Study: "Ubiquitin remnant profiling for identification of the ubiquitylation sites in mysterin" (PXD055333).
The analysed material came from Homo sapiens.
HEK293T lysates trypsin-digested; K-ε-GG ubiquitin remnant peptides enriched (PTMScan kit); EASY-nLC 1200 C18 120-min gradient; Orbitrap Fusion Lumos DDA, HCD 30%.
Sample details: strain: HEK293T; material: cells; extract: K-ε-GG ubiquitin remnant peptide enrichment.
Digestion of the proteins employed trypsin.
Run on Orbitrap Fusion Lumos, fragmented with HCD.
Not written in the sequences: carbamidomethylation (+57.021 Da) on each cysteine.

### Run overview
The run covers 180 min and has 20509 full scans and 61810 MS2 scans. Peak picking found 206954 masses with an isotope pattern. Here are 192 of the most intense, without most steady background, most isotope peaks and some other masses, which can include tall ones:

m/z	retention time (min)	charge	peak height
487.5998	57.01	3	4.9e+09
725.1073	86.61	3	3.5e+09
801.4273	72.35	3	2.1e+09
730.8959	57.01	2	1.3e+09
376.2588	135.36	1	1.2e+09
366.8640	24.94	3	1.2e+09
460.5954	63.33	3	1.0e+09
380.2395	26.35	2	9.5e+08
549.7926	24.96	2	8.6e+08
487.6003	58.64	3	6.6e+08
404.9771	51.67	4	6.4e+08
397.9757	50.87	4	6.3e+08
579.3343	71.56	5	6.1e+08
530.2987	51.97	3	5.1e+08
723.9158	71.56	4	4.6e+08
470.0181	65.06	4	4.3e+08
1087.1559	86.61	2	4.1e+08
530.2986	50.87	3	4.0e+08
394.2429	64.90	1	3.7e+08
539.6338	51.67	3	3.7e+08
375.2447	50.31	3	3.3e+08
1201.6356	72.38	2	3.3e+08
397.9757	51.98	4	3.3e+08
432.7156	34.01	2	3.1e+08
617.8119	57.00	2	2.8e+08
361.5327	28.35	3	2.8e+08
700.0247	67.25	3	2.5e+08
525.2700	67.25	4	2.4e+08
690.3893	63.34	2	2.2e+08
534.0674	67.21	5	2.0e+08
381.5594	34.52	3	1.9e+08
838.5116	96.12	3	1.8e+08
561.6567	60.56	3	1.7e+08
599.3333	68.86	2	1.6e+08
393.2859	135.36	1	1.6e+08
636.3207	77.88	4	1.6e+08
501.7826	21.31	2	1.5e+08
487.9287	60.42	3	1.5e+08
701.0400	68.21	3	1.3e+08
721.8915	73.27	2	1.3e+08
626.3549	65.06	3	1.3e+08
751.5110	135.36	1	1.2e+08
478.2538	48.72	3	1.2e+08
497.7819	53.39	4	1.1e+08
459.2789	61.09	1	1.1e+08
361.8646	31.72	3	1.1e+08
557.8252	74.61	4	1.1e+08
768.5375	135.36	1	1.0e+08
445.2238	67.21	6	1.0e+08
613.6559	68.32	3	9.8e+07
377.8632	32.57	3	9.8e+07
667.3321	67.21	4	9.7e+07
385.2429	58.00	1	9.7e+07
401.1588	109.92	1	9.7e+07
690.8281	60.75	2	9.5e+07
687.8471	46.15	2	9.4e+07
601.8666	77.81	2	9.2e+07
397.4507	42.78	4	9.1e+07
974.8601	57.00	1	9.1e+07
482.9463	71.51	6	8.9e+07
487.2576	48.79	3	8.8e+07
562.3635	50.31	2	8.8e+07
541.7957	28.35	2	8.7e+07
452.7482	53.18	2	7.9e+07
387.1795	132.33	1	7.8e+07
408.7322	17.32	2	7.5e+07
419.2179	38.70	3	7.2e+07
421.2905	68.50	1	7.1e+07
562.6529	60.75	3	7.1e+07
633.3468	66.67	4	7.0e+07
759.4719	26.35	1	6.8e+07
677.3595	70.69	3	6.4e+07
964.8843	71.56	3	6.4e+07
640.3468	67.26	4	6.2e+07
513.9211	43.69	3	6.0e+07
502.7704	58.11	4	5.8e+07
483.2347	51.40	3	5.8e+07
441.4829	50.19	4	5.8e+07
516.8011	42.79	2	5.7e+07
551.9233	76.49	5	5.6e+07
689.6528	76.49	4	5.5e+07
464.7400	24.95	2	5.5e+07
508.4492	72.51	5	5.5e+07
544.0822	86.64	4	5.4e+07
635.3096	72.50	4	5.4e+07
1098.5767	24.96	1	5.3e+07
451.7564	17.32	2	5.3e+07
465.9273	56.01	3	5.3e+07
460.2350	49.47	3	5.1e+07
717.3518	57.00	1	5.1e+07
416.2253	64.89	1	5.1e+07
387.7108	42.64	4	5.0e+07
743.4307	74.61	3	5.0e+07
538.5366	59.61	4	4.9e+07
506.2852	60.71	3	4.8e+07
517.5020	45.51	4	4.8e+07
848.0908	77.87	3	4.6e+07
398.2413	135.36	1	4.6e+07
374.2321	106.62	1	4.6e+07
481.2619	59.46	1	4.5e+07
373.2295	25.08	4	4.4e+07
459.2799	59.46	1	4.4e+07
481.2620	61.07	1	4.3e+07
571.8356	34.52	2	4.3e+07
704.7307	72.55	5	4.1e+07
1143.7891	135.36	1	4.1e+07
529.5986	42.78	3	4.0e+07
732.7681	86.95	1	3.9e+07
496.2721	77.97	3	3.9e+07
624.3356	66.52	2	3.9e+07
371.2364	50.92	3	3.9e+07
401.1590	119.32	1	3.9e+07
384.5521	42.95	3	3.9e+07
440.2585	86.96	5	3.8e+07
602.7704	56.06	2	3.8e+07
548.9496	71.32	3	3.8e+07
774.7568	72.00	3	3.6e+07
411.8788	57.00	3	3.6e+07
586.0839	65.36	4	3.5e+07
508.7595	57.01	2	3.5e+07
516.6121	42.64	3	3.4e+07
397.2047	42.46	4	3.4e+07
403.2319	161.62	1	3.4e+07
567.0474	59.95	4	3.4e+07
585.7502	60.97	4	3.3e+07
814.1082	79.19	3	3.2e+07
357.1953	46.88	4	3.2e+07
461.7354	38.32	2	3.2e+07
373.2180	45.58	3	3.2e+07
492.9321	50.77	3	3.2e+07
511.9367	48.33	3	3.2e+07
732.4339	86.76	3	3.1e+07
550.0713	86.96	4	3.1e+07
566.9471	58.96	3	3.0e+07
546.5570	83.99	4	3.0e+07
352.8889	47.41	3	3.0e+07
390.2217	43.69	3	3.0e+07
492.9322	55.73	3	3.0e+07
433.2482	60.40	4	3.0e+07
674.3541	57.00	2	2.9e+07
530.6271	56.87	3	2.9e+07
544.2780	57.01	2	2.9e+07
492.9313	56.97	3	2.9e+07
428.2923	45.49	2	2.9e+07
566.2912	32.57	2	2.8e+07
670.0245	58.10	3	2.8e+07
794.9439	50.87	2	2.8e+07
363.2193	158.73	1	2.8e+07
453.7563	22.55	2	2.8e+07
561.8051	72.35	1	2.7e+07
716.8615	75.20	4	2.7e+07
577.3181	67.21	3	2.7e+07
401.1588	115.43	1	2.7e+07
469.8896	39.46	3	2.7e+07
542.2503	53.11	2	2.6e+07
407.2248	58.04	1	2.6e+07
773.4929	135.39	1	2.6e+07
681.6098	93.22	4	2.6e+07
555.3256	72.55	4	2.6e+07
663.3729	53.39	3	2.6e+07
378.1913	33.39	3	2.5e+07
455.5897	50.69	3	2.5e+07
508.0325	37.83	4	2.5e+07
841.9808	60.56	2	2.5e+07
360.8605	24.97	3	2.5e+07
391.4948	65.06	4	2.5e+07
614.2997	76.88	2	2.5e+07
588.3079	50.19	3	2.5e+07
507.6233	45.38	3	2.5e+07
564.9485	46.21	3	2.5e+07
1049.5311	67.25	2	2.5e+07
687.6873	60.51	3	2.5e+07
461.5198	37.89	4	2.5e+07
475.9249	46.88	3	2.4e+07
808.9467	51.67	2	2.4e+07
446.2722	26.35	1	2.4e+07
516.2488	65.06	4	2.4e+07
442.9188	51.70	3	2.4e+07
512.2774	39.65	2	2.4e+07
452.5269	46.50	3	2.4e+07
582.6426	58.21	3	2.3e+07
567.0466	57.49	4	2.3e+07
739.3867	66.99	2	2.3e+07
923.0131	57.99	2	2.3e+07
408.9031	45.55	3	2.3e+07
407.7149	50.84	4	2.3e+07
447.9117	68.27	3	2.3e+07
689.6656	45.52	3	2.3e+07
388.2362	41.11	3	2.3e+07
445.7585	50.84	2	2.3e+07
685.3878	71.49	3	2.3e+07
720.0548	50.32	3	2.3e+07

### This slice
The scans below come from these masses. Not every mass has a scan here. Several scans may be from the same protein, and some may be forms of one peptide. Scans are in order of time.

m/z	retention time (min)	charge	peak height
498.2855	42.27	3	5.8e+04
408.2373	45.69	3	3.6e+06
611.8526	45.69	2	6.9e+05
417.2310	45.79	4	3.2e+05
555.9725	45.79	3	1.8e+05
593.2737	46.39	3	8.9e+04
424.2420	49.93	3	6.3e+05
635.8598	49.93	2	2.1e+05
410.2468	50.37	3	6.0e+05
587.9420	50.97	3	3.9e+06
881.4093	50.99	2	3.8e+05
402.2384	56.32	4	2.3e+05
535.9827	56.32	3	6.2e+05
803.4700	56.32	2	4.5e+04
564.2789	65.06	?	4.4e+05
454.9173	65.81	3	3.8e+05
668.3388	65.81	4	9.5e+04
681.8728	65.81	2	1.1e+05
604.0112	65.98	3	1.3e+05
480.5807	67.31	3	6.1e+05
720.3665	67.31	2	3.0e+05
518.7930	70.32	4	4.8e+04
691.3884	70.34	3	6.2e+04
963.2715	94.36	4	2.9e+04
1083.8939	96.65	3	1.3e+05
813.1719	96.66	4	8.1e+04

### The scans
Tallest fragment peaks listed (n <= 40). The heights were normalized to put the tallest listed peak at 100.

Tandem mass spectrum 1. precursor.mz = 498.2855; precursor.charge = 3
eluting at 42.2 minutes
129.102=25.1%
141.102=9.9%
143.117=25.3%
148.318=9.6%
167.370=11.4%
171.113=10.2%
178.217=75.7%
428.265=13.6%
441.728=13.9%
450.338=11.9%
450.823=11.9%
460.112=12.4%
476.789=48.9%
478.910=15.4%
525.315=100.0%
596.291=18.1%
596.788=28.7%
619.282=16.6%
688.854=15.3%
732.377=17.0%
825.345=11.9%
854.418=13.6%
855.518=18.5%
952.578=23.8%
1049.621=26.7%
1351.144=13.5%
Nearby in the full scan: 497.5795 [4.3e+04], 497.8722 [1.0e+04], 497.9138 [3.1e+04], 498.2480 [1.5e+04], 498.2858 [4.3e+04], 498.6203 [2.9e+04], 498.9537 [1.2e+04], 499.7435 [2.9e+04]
Candidate peptides:
- AVLCPPPVK(gg)K(gg)R (confidence 0.35)
What each peak is:
ion	m/z
y5	855.518
y5(2+)	428.265
y6	952.578
y6(2+)	476.789
y7	1049.621
y7(2+)	525.315
b2	171.113
a2	143.117

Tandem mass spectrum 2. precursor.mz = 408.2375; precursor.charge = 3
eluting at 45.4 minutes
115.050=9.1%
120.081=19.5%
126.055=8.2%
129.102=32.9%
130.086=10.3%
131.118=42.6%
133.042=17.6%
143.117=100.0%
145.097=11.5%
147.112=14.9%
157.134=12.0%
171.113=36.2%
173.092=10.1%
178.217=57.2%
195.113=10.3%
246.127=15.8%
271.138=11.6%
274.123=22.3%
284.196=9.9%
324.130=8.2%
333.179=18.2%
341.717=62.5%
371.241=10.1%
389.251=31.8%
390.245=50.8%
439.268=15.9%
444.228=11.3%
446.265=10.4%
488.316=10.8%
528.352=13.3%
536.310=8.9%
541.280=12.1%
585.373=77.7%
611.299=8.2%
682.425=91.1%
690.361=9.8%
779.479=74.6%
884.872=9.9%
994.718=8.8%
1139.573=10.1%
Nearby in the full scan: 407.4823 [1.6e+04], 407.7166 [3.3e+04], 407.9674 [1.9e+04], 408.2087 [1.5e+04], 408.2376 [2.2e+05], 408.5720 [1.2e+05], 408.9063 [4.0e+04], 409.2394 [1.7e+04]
Candidate peptides:
- AVLCPPPVK(gg)K (confidence 0.99)
What each peak is:
ion	m/z
y1	147.112
y2	389.251
y3	488.316
y4	585.373
y5	682.425
y5(2+)	341.717
y6	779.479
y6(2+)	390.245
b2	171.113
b3	284.196
b4	444.228
b5	541.280
y1-H2O	129.102
y1-NH3	130.086
y2-H2O	371.241
a2	143.117
int PP	195.113
int LC-CO	246.127
int LC	274.123
int PVK(gg)	439.268
imm(C(cam))	133.042

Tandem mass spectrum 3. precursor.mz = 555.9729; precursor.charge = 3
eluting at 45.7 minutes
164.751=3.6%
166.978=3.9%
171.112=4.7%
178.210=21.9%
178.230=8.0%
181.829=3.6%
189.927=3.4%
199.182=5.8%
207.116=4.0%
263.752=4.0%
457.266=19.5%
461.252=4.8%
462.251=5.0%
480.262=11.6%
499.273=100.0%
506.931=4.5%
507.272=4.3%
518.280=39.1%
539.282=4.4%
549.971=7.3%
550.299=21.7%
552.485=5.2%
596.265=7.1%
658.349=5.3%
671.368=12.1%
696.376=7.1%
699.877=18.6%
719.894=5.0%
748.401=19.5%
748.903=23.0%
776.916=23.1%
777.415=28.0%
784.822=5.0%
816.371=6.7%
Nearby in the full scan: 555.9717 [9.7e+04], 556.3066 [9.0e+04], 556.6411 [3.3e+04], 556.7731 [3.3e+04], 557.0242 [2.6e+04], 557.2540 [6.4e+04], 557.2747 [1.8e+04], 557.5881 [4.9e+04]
Candidate peptides:
- LGPGK(gg)GEVRPELGSR (confidence 0.99)
What each peak is:
ion	m/z
y6	658.349
y8(2+)	457.266
y10(2+)	550.299
y11(2+)	671.368
y12(2+)	699.877
y13(2+)	748.401
y13(3+)	499.273
y14(2+)	776.916
y14(3+)	518.280
b2	171.112
prec-H2O(3+)	549.971
y13(2+) iso1	748.903
y14(2+) iso1	777.415

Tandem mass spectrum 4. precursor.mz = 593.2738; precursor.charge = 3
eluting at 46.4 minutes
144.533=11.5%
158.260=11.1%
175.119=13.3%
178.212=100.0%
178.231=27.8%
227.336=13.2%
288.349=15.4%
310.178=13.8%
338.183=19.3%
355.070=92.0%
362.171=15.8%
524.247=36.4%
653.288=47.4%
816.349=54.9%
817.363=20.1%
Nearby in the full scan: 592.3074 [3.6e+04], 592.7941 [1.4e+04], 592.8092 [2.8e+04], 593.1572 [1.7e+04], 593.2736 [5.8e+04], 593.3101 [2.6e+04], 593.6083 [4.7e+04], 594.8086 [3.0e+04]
Candidate peptides:
- M(ox)TITEQK(gg)YEGEYR (confidence 0.99)
What each peak is:
ion	m/z
y1	175.119
y2	338.183
y4	524.247
y5	653.288
y6	816.349
b3	362.171

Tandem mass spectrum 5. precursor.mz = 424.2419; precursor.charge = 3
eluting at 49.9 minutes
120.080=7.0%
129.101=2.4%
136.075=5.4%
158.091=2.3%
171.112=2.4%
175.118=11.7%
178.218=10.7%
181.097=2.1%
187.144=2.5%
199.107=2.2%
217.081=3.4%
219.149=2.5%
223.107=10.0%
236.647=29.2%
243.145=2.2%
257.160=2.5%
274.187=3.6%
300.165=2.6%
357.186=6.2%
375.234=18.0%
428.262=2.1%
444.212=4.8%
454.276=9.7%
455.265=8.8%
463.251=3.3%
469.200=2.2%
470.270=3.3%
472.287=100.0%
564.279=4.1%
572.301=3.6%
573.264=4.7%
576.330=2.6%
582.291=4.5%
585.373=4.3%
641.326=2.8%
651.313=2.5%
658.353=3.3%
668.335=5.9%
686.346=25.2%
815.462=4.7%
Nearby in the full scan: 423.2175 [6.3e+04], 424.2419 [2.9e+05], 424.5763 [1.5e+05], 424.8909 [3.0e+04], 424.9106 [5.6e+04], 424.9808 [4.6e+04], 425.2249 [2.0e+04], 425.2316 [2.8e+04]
Candidate peptides:
- NK(gg)SELLPTVR (confidence 0.99)
What each peak is:
ion	m/z
y1	175.118
y2	274.187
y3	375.234
y4	472.287
y4(2+)	236.647
y5	585.373
b2	357.186
b3	444.212
b4	573.264
b5	686.346
y1-NH3	158.091
y2-NH3	257.160
y4-H2O	454.276
y4-NH3	455.265
b5-H2O	668.335
a5	658.353
int PT-CO	171.112
int PT-H2O	181.097
int PT	199.107
int SE	217.081
int K(gg)SEL	572.301

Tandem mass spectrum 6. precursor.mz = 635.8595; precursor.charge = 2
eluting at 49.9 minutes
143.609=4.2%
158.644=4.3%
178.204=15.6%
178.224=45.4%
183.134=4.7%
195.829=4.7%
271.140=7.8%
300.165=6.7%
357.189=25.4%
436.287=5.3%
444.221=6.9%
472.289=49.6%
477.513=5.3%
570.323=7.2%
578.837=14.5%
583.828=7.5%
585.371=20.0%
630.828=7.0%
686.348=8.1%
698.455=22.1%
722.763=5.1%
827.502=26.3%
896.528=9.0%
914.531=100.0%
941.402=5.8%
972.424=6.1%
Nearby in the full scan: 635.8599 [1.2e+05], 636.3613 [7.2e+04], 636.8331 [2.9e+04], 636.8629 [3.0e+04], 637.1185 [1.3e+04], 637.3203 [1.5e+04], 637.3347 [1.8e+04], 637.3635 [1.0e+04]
Same neutral mass as scan 5, in a different charge state and at about the same time. Shared peaks include that scan's b2, b3, b5, y4 and y5.
Candidate peptides:
- NK(gg)SELLPTVR (confidence 0.99)
What each peak is:
ion	m/z
y4	472.289
y5	585.371
y6	698.455
y7	827.502
y8	914.531
y9(2+)	578.837
b2	357.189
b3	444.221
b5	686.348
y8-H2O	896.528
y9-NH3(2+)	570.323

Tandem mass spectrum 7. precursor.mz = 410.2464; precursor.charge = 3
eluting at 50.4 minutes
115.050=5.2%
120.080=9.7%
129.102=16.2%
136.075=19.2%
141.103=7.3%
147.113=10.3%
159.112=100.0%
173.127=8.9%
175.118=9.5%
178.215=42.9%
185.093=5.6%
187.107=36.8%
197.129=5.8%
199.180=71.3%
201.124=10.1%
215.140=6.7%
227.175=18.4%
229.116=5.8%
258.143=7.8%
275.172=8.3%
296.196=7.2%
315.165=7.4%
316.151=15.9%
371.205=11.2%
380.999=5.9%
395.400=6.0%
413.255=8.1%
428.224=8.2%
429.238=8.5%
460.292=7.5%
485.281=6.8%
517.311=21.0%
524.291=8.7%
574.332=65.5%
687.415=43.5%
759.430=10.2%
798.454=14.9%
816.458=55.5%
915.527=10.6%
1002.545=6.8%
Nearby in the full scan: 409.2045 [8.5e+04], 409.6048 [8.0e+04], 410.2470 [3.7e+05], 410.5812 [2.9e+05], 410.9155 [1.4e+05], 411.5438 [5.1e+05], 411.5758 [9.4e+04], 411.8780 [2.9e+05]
Candidate peptides:
- ILSVELGK(gg)QK (confidence 0.99)
What each peak is:
ion	m/z
y1	147.113
y2	275.172
y3	517.311
y4	574.332
y5	687.415
y6	816.458
y7	915.527
b2	227.175
y1-H2O	129.102
y2-NH3	258.143
y6-H2O	798.454
b3-H2O	296.196
a2	199.180
int SV-CO	159.112
int LS-CO	173.127
int SV	187.107
int LS	201.124
int SVE	316.151
int K(gg)Q	371.205
int GK(gg)Q	428.224
int LSVE	429.238

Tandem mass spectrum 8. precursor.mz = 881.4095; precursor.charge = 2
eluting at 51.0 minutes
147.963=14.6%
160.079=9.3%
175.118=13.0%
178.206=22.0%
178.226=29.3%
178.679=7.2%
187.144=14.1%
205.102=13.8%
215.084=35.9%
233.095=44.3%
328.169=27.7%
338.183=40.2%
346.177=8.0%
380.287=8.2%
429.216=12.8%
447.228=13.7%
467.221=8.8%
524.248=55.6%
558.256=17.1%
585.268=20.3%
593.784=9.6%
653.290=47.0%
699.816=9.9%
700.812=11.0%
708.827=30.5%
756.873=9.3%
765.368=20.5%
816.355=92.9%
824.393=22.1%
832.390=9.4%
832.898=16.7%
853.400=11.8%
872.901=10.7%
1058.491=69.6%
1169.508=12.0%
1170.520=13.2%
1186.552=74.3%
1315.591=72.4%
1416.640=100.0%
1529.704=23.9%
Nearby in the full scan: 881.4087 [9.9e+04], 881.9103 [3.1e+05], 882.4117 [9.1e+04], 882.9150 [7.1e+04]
Compared with scan 4, this peptide measures about 16.00 Da lighter. Shared peaks include scan 4's y1, y2, y4, y5 and y6. Moved by the same mass: scan 4's b3 to 346.177.
Candidate peptides:
- MTITEQK(gg)YEGEYR (confidence 0.99)
What each peak is:
ion	m/z
y1	175.118
y2	338.183
y3	467.221
y4	524.248
y5	653.290
y6	816.355
y7	1058.491
y8	1186.552
y8(2+)	593.784
y9	1315.591
y10	1416.640
y10(2+)	708.827
y11(2+)	765.368
b2	233.095
b3	346.177
b4	447.228
y8-NH3(2+)	585.268
y10-H2O(2+)	699.816
b2-H2O	215.084
b3-H2O	328.169
b4-H2O	429.216
b5-H2O	558.256
a2	205.102
prec-NH3(2+)	872.901

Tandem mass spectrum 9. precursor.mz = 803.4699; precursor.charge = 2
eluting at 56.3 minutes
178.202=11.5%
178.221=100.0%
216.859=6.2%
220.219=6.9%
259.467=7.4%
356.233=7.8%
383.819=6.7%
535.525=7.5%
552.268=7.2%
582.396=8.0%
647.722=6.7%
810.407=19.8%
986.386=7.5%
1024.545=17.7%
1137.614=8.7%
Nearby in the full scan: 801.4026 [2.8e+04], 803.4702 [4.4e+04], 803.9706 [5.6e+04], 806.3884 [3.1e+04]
Candidate peptides:
- KNILLTIGSYK(gg)NK (confidence 0.85)
What each peak is:
ion	m/z
y6	810.407
y8	1024.545
y9	1137.614
b3	356.233
b5	582.396

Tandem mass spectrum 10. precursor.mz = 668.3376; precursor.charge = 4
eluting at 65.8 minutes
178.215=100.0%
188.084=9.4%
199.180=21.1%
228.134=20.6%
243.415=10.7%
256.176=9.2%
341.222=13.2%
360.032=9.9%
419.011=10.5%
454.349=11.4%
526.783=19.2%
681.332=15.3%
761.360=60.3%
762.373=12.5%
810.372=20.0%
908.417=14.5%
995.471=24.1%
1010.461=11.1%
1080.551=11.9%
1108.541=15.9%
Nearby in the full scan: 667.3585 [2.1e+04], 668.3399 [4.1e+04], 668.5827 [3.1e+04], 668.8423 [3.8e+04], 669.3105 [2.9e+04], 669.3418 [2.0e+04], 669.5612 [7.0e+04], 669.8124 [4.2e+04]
Candidate peptides:
- QVLNTQGQK(gg)TSGQHM(ox)IQGAGSLEK (confidence 0.50)
- QVLNTQGQKTSGQHM(ox)IQGAGSLEK(gg) (confidence 0.10)
The peaks do not settle the modification site.
What each peak is (best match):
ion	m/z
y20(2+)	1108.541
b2	228.134
b3	341.222
b21(3+)	761.360

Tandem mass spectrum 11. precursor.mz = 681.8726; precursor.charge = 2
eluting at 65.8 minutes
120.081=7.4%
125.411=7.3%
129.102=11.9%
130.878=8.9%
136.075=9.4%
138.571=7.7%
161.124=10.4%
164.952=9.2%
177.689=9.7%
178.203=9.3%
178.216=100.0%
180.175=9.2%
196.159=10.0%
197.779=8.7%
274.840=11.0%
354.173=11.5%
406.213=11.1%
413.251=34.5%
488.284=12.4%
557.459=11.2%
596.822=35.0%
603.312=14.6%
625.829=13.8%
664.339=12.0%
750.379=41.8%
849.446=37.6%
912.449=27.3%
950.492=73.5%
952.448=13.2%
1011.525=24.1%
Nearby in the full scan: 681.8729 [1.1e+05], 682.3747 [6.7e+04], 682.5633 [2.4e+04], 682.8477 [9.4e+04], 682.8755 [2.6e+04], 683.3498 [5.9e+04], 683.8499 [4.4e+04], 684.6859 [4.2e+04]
Candidate peptides:
- GLK(gg)TVFDEAIR (confidence 0.99)
What each peak is:
ion	m/z
y4	488.284
y5	603.312
y6	750.379
y7	849.446
y8	950.492
y9(2+)	596.822
b3	413.251
imm(F)	120.081

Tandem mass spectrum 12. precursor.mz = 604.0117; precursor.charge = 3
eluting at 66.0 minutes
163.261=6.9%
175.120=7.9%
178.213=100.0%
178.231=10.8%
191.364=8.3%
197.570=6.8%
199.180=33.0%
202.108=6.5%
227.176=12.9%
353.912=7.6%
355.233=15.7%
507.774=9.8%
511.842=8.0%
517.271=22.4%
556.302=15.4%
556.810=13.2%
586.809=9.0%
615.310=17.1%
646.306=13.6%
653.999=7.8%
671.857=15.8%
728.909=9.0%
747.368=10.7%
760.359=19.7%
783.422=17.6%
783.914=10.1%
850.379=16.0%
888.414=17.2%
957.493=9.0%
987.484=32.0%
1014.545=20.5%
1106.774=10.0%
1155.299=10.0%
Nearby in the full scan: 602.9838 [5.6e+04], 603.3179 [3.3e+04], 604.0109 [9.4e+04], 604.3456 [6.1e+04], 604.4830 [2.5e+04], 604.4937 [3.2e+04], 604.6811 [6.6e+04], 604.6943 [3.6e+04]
Candidate peptides:
- LLQLLK(gg)VQNEDVQR (confidence 0.99)
What each peak is:
ion	m/z
y1	175.120
y4	517.271
y5	646.306
y6	760.359
y7	888.414
y8	987.484
y9(2+)	615.310
y10(2+)	671.857
b2	227.176
b3	355.233
y12-H2O(2+)	783.422
y12-NH3(2+)	783.914
a2	199.180

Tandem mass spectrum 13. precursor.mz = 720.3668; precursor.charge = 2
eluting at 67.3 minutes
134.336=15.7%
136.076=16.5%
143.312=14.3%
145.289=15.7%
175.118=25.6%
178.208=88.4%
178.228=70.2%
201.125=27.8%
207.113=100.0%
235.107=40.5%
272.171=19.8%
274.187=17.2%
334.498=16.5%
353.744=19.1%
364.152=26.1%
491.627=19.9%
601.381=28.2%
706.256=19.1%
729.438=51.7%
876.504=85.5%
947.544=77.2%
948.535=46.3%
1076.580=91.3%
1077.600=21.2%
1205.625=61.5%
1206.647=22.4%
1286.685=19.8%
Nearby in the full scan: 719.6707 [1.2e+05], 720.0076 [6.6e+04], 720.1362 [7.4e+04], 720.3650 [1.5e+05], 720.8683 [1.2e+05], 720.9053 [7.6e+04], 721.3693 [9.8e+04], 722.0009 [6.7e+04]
Candidate peptides:
- SFEEAFQK(gg)ALR (confidence 0.99)
What each peak is:
ion	m/z
y1	175.118
y4	601.381
y5	729.438
y6	876.504
y7	947.544
y8	1076.580
y9	1205.625
b2	235.107
b3	364.152
a2	207.113

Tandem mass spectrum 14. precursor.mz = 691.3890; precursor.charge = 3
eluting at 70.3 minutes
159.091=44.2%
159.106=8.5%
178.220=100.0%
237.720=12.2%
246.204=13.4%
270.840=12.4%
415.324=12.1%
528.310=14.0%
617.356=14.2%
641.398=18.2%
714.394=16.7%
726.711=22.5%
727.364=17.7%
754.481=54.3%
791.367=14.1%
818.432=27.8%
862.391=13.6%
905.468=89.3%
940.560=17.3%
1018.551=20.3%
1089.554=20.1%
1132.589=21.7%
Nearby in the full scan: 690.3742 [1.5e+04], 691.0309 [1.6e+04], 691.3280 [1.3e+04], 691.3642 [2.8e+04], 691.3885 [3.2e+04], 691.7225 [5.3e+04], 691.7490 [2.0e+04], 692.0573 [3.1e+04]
Candidate peptides:
- KQITGLLWNLSSNDK(gg)LK (confidence 0.95)
What each peak is:
ion	m/z
y4	617.356
y6	818.432
y7	905.468
y8	1018.551
y9	1132.589
b5	528.310
b6	641.398
b7	754.481
b8	940.560
imm(W)	159.091

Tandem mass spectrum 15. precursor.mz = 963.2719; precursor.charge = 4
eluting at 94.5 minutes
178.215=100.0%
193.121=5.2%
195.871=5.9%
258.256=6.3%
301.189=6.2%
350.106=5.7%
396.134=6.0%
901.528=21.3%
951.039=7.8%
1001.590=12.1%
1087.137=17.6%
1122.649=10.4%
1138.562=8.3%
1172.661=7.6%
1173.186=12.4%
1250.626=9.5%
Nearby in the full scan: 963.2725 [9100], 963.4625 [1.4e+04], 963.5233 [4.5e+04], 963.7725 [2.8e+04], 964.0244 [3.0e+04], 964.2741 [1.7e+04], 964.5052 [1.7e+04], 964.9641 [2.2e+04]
Candidate peptides:
- SMGNLLEK(gg)ENYLTAGLTVGQVRPLVPLQPVTQNR (confidence 0.60)
What each peak is:
ion	m/z
y16(2+)	901.528
y17(2+)	951.039
y18(2+)	1001.590
y22(2+)	1172.661

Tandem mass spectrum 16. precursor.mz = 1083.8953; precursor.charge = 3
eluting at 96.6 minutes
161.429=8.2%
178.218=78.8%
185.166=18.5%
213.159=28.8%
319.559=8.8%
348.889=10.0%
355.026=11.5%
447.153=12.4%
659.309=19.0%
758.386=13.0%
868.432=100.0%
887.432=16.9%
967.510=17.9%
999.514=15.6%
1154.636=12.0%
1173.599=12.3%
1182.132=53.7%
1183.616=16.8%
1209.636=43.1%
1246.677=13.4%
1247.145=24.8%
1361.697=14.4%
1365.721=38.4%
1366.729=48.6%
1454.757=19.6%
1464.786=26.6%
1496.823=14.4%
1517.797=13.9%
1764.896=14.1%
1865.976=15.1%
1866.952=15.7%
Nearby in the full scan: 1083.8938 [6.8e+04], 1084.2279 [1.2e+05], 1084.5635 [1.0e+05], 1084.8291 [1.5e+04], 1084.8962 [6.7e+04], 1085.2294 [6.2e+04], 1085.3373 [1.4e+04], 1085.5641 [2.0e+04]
Candidate peptides:
- VIMGEEVEPVGLMTGSGVVGVK(gg)VPQFSFSR (confidence 0.90)
What each peak is:
ion	m/z
y7	868.432
y8	967.510
y9	1209.636
y11	1365.721
y12	1464.786
y17	1865.976
y22(2+)	1182.132
b2	213.159
b6	659.309
b7	758.386
b8	887.432
y22-NH3(2+)	1173.599
b19-H2O	1866.952
a2	185.166
int MGEE	447.153
y11 iso1	1366.729

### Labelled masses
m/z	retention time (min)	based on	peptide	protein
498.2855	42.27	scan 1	AVLCPPPVK(gg)K(gg)R (only a guess)	RAC1, if the peptide is right
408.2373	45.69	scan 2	AVLCPPPVK(gg)K	RAC1 (or a close relative)
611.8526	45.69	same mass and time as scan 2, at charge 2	AVLCPPPVK(gg)K	RAC1 (or a close relative)
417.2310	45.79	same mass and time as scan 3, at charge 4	LGPGK(gg)GEVRPELGSR	CAD
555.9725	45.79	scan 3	LGPGK(gg)GEVRPELGSR	CAD
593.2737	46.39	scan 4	M(ox)TITEQK(gg)YEGEYR	ABCD3
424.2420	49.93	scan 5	NK(gg)SELLPTVR	CAD
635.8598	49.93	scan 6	NK(gg)SELLPTVR	CAD
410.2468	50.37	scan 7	ILSVELGK(gg)QK	FADS1
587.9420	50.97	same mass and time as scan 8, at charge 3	MTITEQK(gg)YEGEYR	ABCD3
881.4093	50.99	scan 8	MTITEQK(gg)YEGEYR	ABCD3
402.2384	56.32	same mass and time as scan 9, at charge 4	KNILLTIGSYK(gg)NK	CAD
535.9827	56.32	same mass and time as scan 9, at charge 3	KNILLTIGSYK(gg)NK	CAD
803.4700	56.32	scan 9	KNILLTIGSYK(gg)NK	CAD
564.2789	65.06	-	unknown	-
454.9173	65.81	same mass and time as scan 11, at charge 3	GLK(gg)TVFDEAIR	RAC1 (or a close relative)
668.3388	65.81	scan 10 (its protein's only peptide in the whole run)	QVLNTQGQK(gg)TSGQHM(ox)IQGAGSLEK (only a guess)	DLC1, if the peptide is right (rests on one peptide)
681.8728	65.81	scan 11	GLK(gg)TVFDEAIR	RAC1 (or a close relative)
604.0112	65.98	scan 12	LLQLLK(gg)VQNEDVQR	PKP2 (or a close relative)
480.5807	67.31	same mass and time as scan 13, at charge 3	SFEEAFQK(gg)ALR	CAD
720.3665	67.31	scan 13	SFEEAFQK(gg)ALR	CAD
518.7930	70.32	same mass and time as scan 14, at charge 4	KQITGLLWNLSSNDK(gg)LK	PKP2
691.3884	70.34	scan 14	KQITGLLWNLSSNDK(gg)LK	PKP2
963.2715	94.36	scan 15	SMGNLLEK(gg)ENYLTAGLTVGQVRPLVPLQPVTQNR (uncertain)	PKP2 (or a close relative), if the peptide is right
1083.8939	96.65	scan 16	VIMGEEVEPVGLMTGSGVVGVK(gg)VPQFSFSR	CAD
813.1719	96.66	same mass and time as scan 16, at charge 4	VIMGEEVEPVGLMTGSGVVGVK(gg)VPQFSFSR	CAD

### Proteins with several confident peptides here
- Scans 2 and 11: 2 peptides of Ras-related C3 botulinum toxin substrate 1 (RAC1, P63000). These scans cover residues 164-184 of its 192 residues. Each could also come from a close relative. Scan 1 may belong here too.
- Scans 3, 5, 6, 9, 13 and 16: 5 peptides of Multifunctional protein CAD (CAD, P27708). These scans cover residues 771-781, 1241-1270, 1313-1333 and 1653-1667 of its 2225 residues.
- Scans 12 and 14: 2 peptides of Isoform 1 of Plakophilin-2 (PKP2, Q99959-2). These scans cover residues 400-413 and 456-472 of its 837 residues. 1 of the peptides could also come from a close relative. Scan 15 may belong here too.